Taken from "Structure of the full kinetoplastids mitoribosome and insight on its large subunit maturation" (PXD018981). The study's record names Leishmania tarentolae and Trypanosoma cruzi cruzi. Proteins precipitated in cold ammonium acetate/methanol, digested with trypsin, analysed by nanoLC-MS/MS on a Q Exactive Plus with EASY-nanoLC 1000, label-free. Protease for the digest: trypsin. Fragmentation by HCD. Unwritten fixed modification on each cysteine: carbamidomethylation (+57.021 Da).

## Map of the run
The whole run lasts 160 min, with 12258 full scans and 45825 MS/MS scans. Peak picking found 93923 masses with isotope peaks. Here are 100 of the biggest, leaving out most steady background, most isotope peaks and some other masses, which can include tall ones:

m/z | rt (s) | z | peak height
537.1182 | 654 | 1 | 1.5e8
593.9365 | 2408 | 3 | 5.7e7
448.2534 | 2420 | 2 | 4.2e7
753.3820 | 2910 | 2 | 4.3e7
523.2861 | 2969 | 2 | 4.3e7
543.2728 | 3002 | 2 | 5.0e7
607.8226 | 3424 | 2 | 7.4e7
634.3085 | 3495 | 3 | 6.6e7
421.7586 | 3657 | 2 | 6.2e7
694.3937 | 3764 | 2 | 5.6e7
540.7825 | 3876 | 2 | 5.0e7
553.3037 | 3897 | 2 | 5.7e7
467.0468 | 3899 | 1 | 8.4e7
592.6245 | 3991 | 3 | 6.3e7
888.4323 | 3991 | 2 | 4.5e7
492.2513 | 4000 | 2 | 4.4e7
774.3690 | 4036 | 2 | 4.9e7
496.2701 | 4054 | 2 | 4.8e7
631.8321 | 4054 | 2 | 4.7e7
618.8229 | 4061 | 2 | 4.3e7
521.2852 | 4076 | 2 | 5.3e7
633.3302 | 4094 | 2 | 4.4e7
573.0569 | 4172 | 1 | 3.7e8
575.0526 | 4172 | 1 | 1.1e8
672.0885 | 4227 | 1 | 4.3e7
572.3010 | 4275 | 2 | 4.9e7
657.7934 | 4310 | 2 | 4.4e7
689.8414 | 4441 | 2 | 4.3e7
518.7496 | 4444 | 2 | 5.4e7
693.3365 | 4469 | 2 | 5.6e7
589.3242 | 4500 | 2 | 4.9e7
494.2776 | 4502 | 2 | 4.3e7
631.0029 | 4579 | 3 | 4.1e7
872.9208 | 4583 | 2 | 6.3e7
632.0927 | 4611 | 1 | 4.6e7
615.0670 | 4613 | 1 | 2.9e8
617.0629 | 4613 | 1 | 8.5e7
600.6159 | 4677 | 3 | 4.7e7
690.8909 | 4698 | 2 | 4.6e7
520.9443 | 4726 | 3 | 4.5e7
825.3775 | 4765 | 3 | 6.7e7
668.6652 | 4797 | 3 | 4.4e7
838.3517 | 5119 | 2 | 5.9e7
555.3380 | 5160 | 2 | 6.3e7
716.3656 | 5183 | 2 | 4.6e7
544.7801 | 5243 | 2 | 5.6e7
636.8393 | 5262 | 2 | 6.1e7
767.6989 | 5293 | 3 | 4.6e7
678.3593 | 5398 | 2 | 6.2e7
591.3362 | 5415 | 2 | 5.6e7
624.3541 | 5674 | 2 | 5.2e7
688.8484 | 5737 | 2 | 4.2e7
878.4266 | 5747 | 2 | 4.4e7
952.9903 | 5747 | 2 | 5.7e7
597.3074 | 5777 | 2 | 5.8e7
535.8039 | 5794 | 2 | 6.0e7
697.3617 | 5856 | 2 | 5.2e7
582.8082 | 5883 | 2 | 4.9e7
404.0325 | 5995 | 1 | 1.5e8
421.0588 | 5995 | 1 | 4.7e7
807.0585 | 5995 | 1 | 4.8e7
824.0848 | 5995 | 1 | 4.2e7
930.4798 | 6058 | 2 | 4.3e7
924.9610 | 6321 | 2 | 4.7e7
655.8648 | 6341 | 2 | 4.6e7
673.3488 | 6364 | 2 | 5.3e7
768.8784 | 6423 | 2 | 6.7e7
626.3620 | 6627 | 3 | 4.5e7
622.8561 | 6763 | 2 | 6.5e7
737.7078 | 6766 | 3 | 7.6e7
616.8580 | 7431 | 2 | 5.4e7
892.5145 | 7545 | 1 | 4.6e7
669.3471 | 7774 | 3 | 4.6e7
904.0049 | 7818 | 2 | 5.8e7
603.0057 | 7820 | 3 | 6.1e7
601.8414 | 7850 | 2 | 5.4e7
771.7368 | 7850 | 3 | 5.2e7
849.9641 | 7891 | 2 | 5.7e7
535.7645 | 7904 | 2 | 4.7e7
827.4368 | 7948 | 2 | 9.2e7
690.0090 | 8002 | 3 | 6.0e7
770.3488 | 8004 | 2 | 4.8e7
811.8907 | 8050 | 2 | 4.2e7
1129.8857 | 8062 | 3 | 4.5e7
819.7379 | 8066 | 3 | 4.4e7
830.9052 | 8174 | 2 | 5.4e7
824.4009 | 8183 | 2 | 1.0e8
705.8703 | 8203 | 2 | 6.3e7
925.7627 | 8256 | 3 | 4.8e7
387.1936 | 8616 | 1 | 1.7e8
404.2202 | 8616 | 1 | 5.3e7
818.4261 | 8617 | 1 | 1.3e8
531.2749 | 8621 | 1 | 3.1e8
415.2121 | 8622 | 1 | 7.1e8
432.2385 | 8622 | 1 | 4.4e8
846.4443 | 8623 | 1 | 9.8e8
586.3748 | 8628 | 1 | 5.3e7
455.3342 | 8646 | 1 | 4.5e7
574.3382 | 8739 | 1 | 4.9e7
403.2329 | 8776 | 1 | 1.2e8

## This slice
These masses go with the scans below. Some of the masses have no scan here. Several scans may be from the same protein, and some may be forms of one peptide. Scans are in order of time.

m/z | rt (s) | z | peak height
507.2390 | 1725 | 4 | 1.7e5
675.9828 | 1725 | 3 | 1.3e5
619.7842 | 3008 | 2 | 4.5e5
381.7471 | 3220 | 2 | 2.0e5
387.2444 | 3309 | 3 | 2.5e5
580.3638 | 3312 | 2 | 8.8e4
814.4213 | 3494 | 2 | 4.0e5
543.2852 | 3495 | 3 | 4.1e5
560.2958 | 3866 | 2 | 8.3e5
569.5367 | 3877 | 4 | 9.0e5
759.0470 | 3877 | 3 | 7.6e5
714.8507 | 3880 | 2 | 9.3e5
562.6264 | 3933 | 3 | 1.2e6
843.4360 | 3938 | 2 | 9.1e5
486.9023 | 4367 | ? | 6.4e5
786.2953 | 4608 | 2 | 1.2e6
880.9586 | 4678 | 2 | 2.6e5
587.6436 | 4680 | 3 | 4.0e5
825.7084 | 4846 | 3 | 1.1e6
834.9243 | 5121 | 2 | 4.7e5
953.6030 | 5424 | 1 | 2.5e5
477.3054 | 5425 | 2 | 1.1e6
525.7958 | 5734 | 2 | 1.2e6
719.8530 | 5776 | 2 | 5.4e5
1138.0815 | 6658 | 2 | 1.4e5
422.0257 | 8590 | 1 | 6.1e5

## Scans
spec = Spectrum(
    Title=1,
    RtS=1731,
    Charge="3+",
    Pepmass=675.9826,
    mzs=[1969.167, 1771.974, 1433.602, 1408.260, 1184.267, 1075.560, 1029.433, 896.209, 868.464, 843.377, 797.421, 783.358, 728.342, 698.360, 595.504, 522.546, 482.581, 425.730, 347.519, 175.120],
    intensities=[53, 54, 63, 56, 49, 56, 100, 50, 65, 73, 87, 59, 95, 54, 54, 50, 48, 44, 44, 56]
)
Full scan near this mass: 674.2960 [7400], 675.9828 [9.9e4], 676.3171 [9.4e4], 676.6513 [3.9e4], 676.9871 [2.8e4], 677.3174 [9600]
Putative peptide: QASRPASVAEGEDGNASHSR (probable, 90%)
Protein: Cell division control protein (LtaPh_1708300, A0A640KDH5)
Assignments: 1029.43 -> y10, 728.34 -> y7, 797.42 -> b8, 843.38 -> y8, 868.46 -> b9, 783.36 -> y16-18^2, 175.12 -> y1, 698.36 -> b7, 425.73 -> b9-18^2

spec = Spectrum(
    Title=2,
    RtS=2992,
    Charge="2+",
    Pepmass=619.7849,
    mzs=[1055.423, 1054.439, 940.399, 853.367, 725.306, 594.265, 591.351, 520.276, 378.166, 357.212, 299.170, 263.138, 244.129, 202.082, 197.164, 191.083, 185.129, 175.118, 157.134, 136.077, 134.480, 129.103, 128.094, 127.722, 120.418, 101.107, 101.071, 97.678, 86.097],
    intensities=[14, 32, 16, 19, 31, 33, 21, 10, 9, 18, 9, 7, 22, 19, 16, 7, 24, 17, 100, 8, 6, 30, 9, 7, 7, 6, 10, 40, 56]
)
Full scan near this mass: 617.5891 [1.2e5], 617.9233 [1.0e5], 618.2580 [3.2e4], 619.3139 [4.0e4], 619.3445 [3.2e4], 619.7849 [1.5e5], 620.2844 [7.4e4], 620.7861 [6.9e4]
Putative peptide: AINSQMSMSNR (confident, 99%)
Protein: Histone H2B (LtaPh_1900151, A0A640KF31)
Assignments: 157.13 -> a2, 86.10 -> Imm-L/I, 594.27 -> y5, 1054.44 -> y9, 725.31 -> y6, 185.13 -> b2, 202.08 -> int(NS), 853.37 -> y7, 175.12 -> y1, 940.40 -> y8, 101.07 -> Imm-Q, 299.17 -> b3

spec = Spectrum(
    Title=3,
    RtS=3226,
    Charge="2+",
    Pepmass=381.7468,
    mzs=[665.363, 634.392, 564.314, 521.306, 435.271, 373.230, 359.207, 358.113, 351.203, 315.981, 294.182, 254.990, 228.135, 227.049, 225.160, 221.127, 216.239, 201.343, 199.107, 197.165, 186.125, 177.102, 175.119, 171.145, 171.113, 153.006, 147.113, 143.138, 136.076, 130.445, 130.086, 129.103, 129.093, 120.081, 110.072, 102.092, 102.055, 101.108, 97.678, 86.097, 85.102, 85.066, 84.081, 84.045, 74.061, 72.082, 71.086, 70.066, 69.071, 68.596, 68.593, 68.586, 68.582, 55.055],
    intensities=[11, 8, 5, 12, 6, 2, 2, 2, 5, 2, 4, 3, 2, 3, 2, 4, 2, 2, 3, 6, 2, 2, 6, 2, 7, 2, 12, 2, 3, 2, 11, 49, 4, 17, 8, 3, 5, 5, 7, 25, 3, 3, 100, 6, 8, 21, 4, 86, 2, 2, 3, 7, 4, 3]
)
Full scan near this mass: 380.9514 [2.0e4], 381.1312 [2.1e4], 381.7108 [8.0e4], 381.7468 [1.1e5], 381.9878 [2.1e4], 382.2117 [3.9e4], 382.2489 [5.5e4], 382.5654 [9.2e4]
Putative peptide: KIGLGFK (confident, 99%)
Protein: 40S ribosomal protein S11, putative (LtaPh_2117521, A0A640KFD1)
Assignments: 84.08 -> Imm-K-17, 129.10 -> y1-18, 86.10 -> Imm-L/I, 120.08 -> Imm-F, 147.11 -> y1, 521.31 -> y5, 130.09 -> y1-17, 634.39 -> y6, 351.20 -> y3, 101.11 -> a1, 294.18 -> y2, 373.23 -> precursor-17^2, 228.14 -> int(GLG), 225.16 -> b2-17

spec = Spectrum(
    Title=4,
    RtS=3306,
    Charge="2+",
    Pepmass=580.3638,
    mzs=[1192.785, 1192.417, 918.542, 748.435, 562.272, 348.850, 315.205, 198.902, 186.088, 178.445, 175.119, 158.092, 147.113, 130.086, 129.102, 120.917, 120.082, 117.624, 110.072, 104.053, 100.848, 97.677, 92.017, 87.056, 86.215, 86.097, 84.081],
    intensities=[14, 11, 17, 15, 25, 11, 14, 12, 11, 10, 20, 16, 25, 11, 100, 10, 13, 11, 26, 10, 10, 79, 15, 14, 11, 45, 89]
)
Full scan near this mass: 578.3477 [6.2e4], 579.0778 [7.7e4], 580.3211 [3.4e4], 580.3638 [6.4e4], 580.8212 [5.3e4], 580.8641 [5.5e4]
Compared with scan 3, this peptide measures about 397.23 Da heavier. The peaks in common include scan 3's y1. Shifted by that mass: scan 3's y3 to 748.44 (y7 here), y5 to 918.54 (y9 here).
Putative peptide: KIGLGFKTPAK (probable, 90%)
Protein: 40S ribosomal protein S11, putative (LtaPh_2117521, A0A640KFD1)
Assignments: 129.10 -> y1-18, 84.08 -> Imm-K-17, 86.10 -> Imm-L/I, 147.11 -> y1, 918.54 -> y9, 748.44 -> y7, 315.21 -> y3, 120.08 -> Imm-F, 130.09 -> y1-17

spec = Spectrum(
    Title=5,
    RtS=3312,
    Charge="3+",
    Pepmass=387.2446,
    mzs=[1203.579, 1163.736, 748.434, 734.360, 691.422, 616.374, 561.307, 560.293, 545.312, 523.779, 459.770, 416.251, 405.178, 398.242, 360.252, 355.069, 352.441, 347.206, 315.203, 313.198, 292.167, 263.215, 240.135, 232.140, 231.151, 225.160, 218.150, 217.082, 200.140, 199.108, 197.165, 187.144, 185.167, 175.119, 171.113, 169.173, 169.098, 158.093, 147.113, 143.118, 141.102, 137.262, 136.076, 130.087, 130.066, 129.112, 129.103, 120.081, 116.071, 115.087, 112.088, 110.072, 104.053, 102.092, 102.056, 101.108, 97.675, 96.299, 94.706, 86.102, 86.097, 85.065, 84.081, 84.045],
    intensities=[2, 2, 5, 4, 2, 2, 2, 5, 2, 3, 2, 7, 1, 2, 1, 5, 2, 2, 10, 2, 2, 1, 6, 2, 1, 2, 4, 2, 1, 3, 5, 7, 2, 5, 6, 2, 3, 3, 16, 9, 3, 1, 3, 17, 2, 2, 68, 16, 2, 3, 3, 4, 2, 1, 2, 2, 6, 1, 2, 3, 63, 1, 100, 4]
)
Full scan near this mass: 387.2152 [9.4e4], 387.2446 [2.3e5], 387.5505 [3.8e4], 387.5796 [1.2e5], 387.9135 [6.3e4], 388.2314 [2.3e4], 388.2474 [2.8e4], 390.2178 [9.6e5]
Same neutral mass as scan 4, at another charge and at about the same time. Recurring here: that scan's y1, y3 and y7.
Putative peptide: KIGLGFKTPAK (confident, 99%)
Protein: 40S ribosomal protein S11, putative (LtaPh_2117521, A0A640KFD1)
Assignments: 84.08 -> Imm-K-17, 129.10 -> y1-18, 86.10 -> Imm-L/I, 130.09 -> y1-17, 147.11 -> y1, 120.08 -> Imm-F, 315.20 -> y3, 416.25 -> y4, 748.43 -> y7, 218.15 -> y2, 141.10 -> b3-18^2, 101.11 -> a1, 691.42 -> y6, 398.24 -> y4-18, 616.37 -> b6, 459.77 -> y9^2, 225.16 -> b2-17, 200.14 -> y2-18

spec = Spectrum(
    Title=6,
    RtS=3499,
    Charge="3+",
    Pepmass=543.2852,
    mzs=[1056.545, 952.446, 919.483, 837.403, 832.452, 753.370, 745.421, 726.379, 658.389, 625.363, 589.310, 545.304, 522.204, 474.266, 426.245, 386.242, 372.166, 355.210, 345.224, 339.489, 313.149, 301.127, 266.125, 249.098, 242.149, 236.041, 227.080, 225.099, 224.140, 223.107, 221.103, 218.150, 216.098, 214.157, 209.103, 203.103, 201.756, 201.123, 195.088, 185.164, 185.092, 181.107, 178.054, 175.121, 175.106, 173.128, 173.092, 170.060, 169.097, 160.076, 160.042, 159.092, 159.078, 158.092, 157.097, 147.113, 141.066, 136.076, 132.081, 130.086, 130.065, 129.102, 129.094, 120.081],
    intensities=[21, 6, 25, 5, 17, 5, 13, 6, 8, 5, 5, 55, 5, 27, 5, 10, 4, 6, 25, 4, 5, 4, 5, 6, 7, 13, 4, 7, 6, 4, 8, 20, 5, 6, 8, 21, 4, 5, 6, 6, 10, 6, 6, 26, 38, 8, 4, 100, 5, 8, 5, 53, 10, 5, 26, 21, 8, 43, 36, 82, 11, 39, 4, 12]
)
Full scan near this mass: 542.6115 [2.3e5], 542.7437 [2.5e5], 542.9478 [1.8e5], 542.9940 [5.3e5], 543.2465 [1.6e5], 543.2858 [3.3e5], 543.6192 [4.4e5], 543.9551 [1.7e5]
Putative peptide: TTQLQHSSSIAEAVR (confident, 99%)
Protein: Cell division control protein (LtaPh_1708300, A0A640KDH5)
Assignments: 545.30 -> y5, 175.11 -> a2, 474.27 -> y4, 175.12 -> y1, 919.48 -> y9, 345.22 -> y3, 203.10 -> b2, 1056.55 -> y10, 832.45 -> y8, 745.42 -> y7, 185.09 -> b2-18, 658.39 -> y6, 952.45 -> b9-18, 313.15 -> b3-18, 158.09 -> y1-17

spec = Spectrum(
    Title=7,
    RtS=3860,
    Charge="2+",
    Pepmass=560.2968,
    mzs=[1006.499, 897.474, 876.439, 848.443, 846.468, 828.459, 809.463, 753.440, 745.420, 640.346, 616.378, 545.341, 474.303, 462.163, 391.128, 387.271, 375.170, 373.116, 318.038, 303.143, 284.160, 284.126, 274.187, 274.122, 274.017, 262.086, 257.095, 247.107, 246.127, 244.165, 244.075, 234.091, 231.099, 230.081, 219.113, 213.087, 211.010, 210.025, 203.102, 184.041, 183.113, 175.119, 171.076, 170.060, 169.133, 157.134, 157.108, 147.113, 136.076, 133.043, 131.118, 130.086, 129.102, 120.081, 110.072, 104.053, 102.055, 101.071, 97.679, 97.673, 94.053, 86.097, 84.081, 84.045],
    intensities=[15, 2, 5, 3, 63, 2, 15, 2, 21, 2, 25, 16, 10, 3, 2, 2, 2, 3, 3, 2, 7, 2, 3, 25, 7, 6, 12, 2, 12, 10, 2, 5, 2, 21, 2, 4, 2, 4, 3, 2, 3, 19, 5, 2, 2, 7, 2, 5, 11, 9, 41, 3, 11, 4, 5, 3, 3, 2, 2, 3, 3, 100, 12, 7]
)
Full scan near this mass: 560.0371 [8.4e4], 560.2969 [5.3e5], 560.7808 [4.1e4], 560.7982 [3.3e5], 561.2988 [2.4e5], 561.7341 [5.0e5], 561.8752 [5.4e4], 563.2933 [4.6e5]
Putative peptide: ICTEAASIVR (confident, 99%)
Protein: Histone H2B (LtaPh_1900151, A0A640KF31)
Assignments: 86.10 -> Imm-L/I, 846.47 -> y8, 274.12 -> b2, 616.38 -> y6, 745.42 -> y7, 175.12 -> y1, 545.34 -> y5, 1006.50 -> y9, 246.13 -> a2, 474.30 -> y4, 133.04 -> Imm-C(cam), 84.05 -> Imm-E-18, 262.09 -> int(CT), 234.09 -> int(CT-28), 213.09 -> int(TE-18), 373.12 -> int(CTE-18), 274.19 -> y2, 102.06 -> Imm-E, 203.10 -> int(TE-28), 462.16 -> int(CTEA), 387.27 -> y3, 391.13 -> int(CTE), 231.10 -> int(TE), 828.46 -> y8-18, 157.11 -> y1-18, 375.17 -> b3, 244.08 -> int(CT-18)

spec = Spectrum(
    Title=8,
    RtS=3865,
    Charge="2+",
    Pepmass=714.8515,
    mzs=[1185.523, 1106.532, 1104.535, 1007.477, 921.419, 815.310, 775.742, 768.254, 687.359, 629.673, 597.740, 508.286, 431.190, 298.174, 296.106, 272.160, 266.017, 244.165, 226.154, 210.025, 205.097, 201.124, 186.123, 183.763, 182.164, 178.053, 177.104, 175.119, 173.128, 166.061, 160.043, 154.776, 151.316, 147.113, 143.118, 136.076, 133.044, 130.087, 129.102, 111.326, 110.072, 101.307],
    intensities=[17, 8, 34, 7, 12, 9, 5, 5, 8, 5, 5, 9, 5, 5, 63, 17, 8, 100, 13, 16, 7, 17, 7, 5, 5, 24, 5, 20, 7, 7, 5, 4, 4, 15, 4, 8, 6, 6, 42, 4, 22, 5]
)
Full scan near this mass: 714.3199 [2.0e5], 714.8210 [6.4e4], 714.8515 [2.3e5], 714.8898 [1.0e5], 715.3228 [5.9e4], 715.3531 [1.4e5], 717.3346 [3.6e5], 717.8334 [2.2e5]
Putative peptide: SLAVHCSPAFDPK (probable, 90%)
Protein: 40S ribosomal protein S11, putative (LtaPh_2117521, A0A640KFD1)
Assignments: 244.17 -> y2, 129.10 -> y1-18, 110.07 -> Imm-H, 272.16 -> b3, 1185.52 -> b11, 201.12 -> b2, 147.11 -> y1, 226.15 -> y2-18, 921.42 -> y8, 508.29 -> b5, 173.13 -> a2, 133.04 -> Imm-C(cam), 130.09 -> y1-17, 431.19 -> int(PAFD)

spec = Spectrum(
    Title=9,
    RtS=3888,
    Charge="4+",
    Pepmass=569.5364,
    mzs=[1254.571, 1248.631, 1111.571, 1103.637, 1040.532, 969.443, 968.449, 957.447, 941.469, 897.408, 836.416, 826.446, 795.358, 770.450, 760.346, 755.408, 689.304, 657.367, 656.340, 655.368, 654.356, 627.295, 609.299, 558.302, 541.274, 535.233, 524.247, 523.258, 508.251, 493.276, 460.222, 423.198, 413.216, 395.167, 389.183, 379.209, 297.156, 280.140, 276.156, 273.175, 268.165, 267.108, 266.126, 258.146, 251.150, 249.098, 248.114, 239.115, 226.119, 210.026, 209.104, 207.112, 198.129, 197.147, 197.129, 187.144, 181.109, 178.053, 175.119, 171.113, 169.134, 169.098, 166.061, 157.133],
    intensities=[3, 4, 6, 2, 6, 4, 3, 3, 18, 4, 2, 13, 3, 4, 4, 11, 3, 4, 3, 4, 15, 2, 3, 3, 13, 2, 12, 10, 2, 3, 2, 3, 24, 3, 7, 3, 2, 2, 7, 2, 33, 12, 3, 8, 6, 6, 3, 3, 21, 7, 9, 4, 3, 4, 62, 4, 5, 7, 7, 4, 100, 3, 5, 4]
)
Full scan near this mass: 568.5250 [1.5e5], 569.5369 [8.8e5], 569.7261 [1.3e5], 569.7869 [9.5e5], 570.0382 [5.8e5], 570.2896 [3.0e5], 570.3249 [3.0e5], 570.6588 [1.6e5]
Putative peptide: PVAPQYYHAHAVDATIQHEK (confident, 99%)
Protein: 40S ribosomal protein S11, putative (LtaPh_2117521, A0A640KFD1)
Assignments: 169.13 -> a2, 197.13 -> b2, 268.17 -> b3, 413.22 -> y3, 226.12 -> int(PQ), 941.47 -> y8, 654.36 -> y5, 826.45 -> y7, 541.27 -> y4, 524.25 -> y4-17, 267.11 -> int(HE), 755.41 -> y6, 523.26 -> y4-18, 209.10 -> int(HA), 258.15 -> y2-18, 276.16 -> y2, 389.18 -> int(PQY), 1040.53 -> y9, 1111.57 -> y10, 249.10 -> int(HE-18), 181.11 -> int(HA-28), 760.35 -> int(PQYYHA), 1248.63 -> y11, 207.11 -> y3^2, 171.11 -> int(VA), 395.17 -> int(QHE), 169.10 -> int(AP), 493.28 -> b5, 689.30 -> int(PQYYH), 239.12 -> int(HE-28), 198.13 -> b2 13C, 266.13 -> int(QH), 609.30 -> b11-18^2, 379.21 -> int(IQH), 656.34 -> b6, 423.20 -> int(HAVD), 508.25 -> int(IQHE), 297.16 -> int(APQ), 460.22 -> int(APQY), 280.14 -> int(AHA), 535.23 -> int(YYHA)

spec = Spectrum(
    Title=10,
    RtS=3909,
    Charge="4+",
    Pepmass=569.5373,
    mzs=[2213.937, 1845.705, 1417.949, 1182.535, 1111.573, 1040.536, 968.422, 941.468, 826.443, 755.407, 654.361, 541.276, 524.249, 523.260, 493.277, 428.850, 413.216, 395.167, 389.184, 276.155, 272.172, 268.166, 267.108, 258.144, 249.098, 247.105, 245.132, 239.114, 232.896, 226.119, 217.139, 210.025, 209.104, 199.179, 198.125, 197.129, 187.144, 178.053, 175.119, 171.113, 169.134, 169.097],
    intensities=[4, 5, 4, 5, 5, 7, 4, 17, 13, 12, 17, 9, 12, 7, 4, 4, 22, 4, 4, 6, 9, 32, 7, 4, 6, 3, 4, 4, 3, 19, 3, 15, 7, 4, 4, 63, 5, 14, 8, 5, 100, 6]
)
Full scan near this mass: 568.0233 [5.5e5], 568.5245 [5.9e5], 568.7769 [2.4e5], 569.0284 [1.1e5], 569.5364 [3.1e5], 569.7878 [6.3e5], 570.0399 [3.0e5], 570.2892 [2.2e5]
Same precursor as scan 9 and at about the same time. The peaks in common include that scan's y3, y4, y5, y6, y7, y8, y9 and y10.
Putative peptide: PVAPQYYHAHAVDATIQHEK (confident, 99%)
Protein: 40S ribosomal protein S11, putative (LtaPh_2117521, A0A640KFD1)
Assignments: 169.13 -> a2, 197.13 -> b2, 268.17 -> b3, 413.22 -> y3, 226.12 -> int(PQ), 941.47 -> y8, 654.36 -> y5, 826.44 -> y7, 524.25 -> y4-17, 755.41 -> y6, 541.28 -> y4, 209.10 -> int(HA), 1040.54 -> y9, 523.26 -> y4-18, 267.11 -> int(HE), 276.16 -> y2, 169.10 -> int(AP), 249.10 -> int(HE-18), 171.11 -> int(VA), 1111.57 -> y10, 389.18 -> int(PQY), 493.28 -> b5, 198.13 -> int(PQ-28), 395.17 -> int(QHE), 239.11 -> int(HE-28), 258.14 -> y2-18

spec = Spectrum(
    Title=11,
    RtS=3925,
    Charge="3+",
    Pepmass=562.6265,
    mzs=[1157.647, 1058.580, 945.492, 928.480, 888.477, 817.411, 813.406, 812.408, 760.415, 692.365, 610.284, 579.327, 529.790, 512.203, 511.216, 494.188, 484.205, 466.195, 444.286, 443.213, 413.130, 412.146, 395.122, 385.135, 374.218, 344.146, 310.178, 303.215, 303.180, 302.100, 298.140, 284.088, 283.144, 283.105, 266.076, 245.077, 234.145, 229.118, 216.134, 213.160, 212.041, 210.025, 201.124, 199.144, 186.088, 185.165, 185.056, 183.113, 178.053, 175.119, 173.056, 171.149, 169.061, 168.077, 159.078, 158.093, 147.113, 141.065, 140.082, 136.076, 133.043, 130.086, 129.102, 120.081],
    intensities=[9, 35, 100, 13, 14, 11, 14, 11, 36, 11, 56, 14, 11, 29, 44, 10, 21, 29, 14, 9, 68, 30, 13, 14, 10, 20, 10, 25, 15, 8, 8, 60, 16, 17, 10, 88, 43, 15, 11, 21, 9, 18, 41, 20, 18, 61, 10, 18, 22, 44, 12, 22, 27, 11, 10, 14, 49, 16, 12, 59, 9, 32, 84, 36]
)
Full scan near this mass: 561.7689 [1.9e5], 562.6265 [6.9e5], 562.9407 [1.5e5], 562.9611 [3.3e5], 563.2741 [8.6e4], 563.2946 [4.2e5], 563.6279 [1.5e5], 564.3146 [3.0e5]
Putative peptide: QGDEVVIGQCRPLSK (confident, 99%)
Protein: 40S ribosomal protein S11, putative (LtaPh_2117521, A0A640KFD1)
Assignments: 945.49 -> y8, 245.08 -> int(DE), 129.10 -> y1-18, 413.13 -> b4-17, 185.17 -> int(VI-28), 284.09 -> b3-17, 610.28 -> b6-18, 147.11 -> y1, 511.22 -> b5-18, 234.15 -> y2, 201.12 -> int(LS), 760.42 -> y6, 1058.58 -> y9, 130.09 -> y1-17, 412.15 -> b4-18, 512.20 -> b5-17, 169.06 -> b2-17, 171.15 -> int(VV-28), 213.16 -> int(VI), 344.15 -> int(DEV), 199.14 -> int(VV), 186.09 -> b2, 183.11 -> int(LS-18), 283.11 -> b3-18, 229.12 -> int(EV), 444.29 -> y4, 579.33 -> y10^2, 888.48 -> y7, 158.09 -> a2, 173.06 -> int(GD), 168.08 -> b2-18, 529.79 -> y9^2, 216.13 -> y2-18, 443.21 -> int(DEVV), 1157.65 -> y10, 133.04 -> Imm-C(cam), 302.10 -> int(GDE)

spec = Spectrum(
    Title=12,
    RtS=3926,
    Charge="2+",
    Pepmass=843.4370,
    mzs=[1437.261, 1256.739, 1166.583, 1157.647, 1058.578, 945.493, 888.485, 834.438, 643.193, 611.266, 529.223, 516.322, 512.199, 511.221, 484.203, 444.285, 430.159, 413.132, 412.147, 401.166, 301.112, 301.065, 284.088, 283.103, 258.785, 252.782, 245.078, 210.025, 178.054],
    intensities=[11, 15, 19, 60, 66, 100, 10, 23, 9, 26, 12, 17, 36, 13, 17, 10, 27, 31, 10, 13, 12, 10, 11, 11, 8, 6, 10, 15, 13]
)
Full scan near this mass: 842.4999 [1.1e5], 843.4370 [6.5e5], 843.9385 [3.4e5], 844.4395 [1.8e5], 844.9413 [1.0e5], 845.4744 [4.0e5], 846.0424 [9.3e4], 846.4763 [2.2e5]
The same neutral mass as scan 11, in a different charge state and at about the same time. Shared peaks include scan 11's y4, y7, y8, y9 and y10.
Putative peptide: QGDEVVIGQCRPLSK (confident, 99%)
Protein: 40S ribosomal protein S11, putative (LtaPh_2117521, A0A640KFD1)
Assignments: 945.49 -> y8, 1058.58 -> y9, 1157.65 -> y10, 512.20 -> b5-17, 413.13 -> b4-17, 430.16 -> b4, 611.27 -> b6-17, 834.44 -> precursor-18^2, 1256.74 -> y11, 401.17 -> int(GDEV), 511.22 -> b5-18, 301.11 -> b3, 529.22 -> b5, 284.09 -> b3-17, 283.10 -> b3-18, 888.49 -> y7, 444.29 -> y4, 245.08 -> int(DE), 412.15 -> b4-18

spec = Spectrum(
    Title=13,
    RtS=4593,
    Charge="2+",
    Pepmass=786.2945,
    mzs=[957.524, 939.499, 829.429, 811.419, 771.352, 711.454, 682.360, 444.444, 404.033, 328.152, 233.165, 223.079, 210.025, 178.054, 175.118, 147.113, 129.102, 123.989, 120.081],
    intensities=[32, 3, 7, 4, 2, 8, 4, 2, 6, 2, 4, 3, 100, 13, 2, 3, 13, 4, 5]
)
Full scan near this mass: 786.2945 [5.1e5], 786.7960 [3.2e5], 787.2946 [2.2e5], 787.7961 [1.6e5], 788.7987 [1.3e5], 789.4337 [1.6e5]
Putative peptide: unknown

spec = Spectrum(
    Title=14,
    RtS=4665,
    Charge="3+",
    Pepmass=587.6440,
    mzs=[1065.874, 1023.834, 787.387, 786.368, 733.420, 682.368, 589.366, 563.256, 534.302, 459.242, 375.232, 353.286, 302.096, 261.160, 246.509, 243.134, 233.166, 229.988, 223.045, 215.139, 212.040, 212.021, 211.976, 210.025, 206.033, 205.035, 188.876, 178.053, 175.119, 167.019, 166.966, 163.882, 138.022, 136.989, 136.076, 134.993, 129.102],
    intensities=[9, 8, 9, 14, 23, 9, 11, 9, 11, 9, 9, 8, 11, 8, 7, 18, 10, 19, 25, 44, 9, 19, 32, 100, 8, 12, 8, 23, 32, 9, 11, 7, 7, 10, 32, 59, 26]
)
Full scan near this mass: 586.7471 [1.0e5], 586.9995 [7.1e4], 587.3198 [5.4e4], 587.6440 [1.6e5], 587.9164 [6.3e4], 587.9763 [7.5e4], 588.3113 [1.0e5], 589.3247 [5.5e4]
Putative peptide: LESNREGIESGTLSLR (probable, 90%)
Protein: Cell division control protein (LtaPh_1708300, A0A640KDH5)
Assignments: 215.14 -> a2, 175.12 -> y1, 733.42 -> y7, 243.13 -> b2, 786.37 -> b7, 589.37 -> y5, 375.23 -> y3

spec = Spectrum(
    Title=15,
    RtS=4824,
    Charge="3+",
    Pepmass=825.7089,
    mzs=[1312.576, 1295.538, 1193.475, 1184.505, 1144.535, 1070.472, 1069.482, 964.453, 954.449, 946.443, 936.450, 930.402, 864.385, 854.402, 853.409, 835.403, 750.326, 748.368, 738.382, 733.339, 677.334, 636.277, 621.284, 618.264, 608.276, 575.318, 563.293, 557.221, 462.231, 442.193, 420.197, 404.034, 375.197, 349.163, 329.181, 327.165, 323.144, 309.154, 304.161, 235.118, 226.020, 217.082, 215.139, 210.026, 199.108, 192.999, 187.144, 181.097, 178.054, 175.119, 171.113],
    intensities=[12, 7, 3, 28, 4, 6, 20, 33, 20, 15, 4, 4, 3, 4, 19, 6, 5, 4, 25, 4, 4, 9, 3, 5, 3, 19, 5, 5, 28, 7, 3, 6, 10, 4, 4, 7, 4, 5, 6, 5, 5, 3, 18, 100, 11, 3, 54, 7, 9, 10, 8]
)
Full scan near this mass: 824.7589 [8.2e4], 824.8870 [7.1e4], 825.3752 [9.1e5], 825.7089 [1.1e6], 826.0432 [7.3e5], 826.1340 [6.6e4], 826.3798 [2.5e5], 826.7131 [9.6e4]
Putative peptide: not identified
Some peaks fit a peptide that may have been co-isolated: TLNPHNASEPTQDDTDYLSAER (3+), giving 175.12 -> y1, 215.14 -> b2, 304.16 -> y2, 329.18 -> b3, 375.20 -> y3, 462.23 -> y4, 563.29 -> b5, 575.32 -> y5, 677.33 -> b6, 738.38 -> y6, 835.40 -> b8, 853.41 -> y7, 954.45 -> y8, 964.45 -> b9, 1069.48 -> y9, 1184.51 -> y10

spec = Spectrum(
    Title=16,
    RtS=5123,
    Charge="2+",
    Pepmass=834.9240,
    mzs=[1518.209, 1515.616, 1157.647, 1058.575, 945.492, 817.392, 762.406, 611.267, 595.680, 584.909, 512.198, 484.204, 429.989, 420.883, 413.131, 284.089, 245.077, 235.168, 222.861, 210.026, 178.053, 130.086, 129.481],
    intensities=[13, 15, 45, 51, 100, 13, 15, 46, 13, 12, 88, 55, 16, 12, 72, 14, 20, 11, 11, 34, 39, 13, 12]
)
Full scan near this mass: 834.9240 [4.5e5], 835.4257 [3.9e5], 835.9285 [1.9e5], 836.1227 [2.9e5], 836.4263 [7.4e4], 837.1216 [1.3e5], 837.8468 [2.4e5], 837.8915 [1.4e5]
Relative to scan 11, the neutral mass is about 17.02 Da lighter. Shared peaks include that scan's y8, y9 and y10.
Putative peptide: [Gln->pyro-Glu]-QGDEVVIGQCRPLSK (probable, 90%)
Protein: 40S ribosomal protein S11, putative (LtaPh_2117521, A0A640KFD1)
Assignments: 945.49 -> y8, 512.20 -> b5, 413.13 -> b4, 484.20 -> a5, 1058.58 -> y9, 611.27 -> b6, 1157.65 -> y10, 245.08 -> int(DE), 284.09 -> b3, 130.09 -> y1-17

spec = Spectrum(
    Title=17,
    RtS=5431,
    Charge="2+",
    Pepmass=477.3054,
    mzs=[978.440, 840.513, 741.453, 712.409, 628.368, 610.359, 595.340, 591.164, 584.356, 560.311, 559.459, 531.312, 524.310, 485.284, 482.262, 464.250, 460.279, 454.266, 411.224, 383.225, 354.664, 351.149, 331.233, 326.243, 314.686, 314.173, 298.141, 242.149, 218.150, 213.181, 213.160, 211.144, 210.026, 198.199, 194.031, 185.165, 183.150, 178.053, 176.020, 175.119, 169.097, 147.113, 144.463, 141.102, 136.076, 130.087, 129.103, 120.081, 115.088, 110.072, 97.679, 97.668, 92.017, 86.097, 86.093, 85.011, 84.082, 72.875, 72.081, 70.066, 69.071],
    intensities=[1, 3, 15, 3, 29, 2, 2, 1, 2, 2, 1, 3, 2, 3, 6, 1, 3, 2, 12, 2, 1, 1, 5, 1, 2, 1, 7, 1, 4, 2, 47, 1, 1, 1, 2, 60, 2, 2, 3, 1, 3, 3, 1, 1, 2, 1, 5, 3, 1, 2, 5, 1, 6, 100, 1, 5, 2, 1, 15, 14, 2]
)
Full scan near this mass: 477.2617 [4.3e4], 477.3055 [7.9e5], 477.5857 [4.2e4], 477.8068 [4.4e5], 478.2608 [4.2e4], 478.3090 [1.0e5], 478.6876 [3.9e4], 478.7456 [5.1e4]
Putative peptide: IVLPAELAK (confident, 99%)
Protein: Histone H2B (LtaPh_1900151, A0A640KF31)
Assignments: 86.10 -> Imm-L/I, 185.17 -> a2, 213.16 -> b2, 628.37 -> y6, 72.08 -> Imm-V, 741.45 -> y7, 70.07 -> Imm-P, 411.22 -> int(LPAE), 298.14 -> int(PAE), 482.26 -> int(PAELA), 331.23 -> y3, 129.10 -> y1-18, 218.15 -> y2, 460.28 -> y4, 531.31 -> y5, 840.51 -> y8, 169.10 -> int(PA), 147.11 -> y1, 84.08 -> Imm-K-17, 314.69 -> y6^2, 183.15 -> int(LP-28), 610.36 -> y6-18, 211.14 -> int(LP), 141.10 -> int(PA-28), 314.17 -> int(AEL), 326.24 -> b3, 130.09 -> y1-17

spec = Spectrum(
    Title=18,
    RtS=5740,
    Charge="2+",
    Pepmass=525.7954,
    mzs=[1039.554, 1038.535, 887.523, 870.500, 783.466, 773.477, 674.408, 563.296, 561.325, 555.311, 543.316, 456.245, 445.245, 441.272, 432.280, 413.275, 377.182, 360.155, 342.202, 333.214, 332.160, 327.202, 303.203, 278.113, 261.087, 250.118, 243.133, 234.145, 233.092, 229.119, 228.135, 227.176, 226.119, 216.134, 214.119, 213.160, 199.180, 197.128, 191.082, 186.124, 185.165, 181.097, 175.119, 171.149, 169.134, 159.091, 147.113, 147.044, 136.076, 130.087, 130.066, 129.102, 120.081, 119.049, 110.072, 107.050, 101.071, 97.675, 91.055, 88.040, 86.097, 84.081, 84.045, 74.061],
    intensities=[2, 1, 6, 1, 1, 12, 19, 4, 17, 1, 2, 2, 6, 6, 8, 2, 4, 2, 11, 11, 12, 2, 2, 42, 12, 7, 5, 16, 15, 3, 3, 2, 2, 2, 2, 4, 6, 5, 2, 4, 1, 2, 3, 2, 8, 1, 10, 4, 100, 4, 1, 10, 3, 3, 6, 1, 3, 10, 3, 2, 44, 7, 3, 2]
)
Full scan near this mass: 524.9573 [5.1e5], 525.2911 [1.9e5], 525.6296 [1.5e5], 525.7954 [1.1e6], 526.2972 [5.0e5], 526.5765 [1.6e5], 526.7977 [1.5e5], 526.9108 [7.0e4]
Putative peptide: YNVLEVVSK (confident, 99%)
Protein: 40S ribosomal protein S11, putative (LtaPh_2117521, A0A640KFD1)
Assignments: 136.08 -> Imm-Y, 86.10 -> Imm-L/I, 278.11 -> b2, 674.41 -> y6, 561.33 -> y5, 234.15 -> y2, 261.09 -> b2-17, 773.48 -> y7, 342.20 -> int(VLE), 333.21 -> y3, 147.11 -> y1, 129.10 -> y1-18, 432.28 -> y4, 84.08 -> Imm-K-17, 250.12 -> a2, 887.52 -> y8, 441.27 -> int(VLEV), 243.13 -> int(LE), 377.18 -> b3, 130.09 -> y1-17, 213.16 -> int(VL), 186.12 -> int(NV-28), 84.05 -> Imm-E-18, 229.12 -> int(EV), 216.13 -> y2-18, 543.32 -> y5-18, 214.12 -> int(NV), 327.20 -> int(NVL), 360.16 -> b3-17, 456.25 -> int(NVLE), 870.50 -> y8-17, 185.17 -> int(VL-28)

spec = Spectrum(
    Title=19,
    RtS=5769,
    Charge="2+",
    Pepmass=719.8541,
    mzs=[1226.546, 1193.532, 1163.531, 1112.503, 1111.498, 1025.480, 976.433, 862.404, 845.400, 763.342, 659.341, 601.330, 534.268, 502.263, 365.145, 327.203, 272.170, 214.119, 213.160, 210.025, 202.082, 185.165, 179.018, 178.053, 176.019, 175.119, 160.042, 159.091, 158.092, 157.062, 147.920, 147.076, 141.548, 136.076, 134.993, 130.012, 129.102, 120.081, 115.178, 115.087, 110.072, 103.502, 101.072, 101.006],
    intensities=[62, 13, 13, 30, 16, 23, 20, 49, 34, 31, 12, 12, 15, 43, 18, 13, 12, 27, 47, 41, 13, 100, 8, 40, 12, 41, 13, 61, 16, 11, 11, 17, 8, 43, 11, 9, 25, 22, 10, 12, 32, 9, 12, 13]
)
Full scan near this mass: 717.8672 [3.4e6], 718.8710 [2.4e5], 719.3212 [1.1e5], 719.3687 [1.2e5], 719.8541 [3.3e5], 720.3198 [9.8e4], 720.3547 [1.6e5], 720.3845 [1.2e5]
Putative peptide: IVNSYVNDVMER (confident, 99%)
Protein: Histone H2B (LtaPh_1900151, A0A640KF31)
Assignments: 185.17 -> a2, 1226.55 -> y10, 862.40 -> y7, 213.16 -> b2, 136.08 -> Imm-Y, 175.12 -> y1, 763.34 -> y6, 1112.50 -> y9, 214.12 -> int(VN), 1025.48 -> y8, 365.15 -> int(NSY), 158.09 -> y1-17, 534.27 -> y4, 327.20 -> b3, 202.08 -> int(NS), 659.34 -> b6-17

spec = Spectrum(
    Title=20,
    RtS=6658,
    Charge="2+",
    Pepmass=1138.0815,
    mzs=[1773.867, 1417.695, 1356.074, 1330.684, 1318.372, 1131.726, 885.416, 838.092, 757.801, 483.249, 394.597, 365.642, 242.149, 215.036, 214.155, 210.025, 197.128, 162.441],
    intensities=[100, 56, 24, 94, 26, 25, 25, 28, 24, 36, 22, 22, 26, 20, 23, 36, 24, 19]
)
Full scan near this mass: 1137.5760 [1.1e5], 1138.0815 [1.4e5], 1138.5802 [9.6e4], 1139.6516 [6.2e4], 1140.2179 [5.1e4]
Putative peptide: QLTSAPTSASPSLLECNALGTR via the M+1 peak (possible, 60%)
Protein: Cell division control protein (LtaPh_1708300, A0A640KDH5), if the peptide is right
Assignments: 1773.87 -> y17, 1330.68 -> y12, 1417.70 -> y13, 483.25 -> b5-18, 242.15 -> b2, 214.16 -> a2

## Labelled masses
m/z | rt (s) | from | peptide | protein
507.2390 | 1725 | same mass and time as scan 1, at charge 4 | QASRPASVAEGEDGNASHSR | Cell division control protein (A0A640KDH5)
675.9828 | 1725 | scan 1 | QASRPASVAEGEDGNASHSR | Cell division control protein (A0A640KDH5)
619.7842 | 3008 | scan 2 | AINSQMSMSNR | Histone H2B (A0A640KF31)
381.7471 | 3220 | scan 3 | KIGLGFK | 40S ribosomal protein S11, putative (A0A640KFD1)
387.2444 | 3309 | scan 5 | KIGLGFKTPAK | 40S ribosomal protein S11, putative (A0A640KFD1)
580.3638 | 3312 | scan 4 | KIGLGFKTPAK | 40S ribosomal protein S11, putative (A0A640KFD1)
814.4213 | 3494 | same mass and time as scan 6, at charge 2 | TTQLQHSSSIAEAVR | Cell division control protein (A0A640KDH5)
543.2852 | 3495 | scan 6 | TTQLQHSSSIAEAVR | Cell division control protein (A0A640KDH5)
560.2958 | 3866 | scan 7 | ICTEAASIVR | Histone H2B (A0A640KF31)
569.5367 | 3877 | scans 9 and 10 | PVAPQYYHAHAVDATIQHEK | 40S ribosomal protein S11, putative (A0A640KFD1)
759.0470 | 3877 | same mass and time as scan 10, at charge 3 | PVAPQYYHAHAVDATIQHEK | 40S ribosomal protein S11, putative (A0A640KFD1)
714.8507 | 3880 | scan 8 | SLAVHCSPAFDPK | 40S ribosomal protein S11, putative (A0A640KFD1)
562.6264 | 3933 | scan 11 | QGDEVVIGQCRPLSK | 40S ribosomal protein S11, putative (A0A640KFD1)
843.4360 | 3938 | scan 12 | QGDEVVIGQCRPLSK | 40S ribosomal protein S11, putative (A0A640KFD1)
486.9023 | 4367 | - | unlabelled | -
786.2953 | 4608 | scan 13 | unlabelled | -
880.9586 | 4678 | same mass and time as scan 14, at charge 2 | LESNREGIESGTLSLR | Cell division control protein (A0A640KDH5)
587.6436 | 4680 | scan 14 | LESNREGIESGTLSLR | Cell division control protein (A0A640KDH5)
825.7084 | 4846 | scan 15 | unlabelled | -
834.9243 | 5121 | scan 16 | [Gln->pyro-Glu]-QGDEVVIGQCRPLSK | 40S ribosomal protein S11, putative (A0A640KFD1)
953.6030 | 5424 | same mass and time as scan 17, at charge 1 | IVLPAELAK | Histone H2B (A0A640KF31)
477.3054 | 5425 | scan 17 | IVLPAELAK | Histone H2B (A0A640KF31)
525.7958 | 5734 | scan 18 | YNVLEVVSK | 40S ribosomal protein S11, putative (A0A640KFD1)
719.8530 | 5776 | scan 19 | IVNSYVNDVMER | Histone H2B (A0A640KF31)
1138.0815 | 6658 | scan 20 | QLTSAPTSASPSLLECNALGTR via the M+1 peak (uncertain) | Cell division control protein (A0A640KDH5), if the peptide is right
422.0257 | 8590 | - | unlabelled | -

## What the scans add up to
- Scans 1, 6 and 14: 3 peptides of Cell division control protein (LtaPh_1708300, A0A640KDH5). These scans cover residues 211-226, 436-455 and 628-642 of its 804 residues. Scan 20 may belong here too.
- Scans 2, 7, 17 and 19: 4 peptides of Histone H2B (LtaPh_1900151, A0A640KF31). These scans cover residues 35-45, 49-70 and 88-96 of its 111 residues.
- Scans 3, 4, 5, 8, 9, 10, 11, 12, 16 and 18: 6 peptides of 40S ribosomal protein S11, putative (LtaPh_2117521, A0A640KFD1). These scans cover residues 2-21, 52-62, 121-148 and 152-160 of its 173 residues.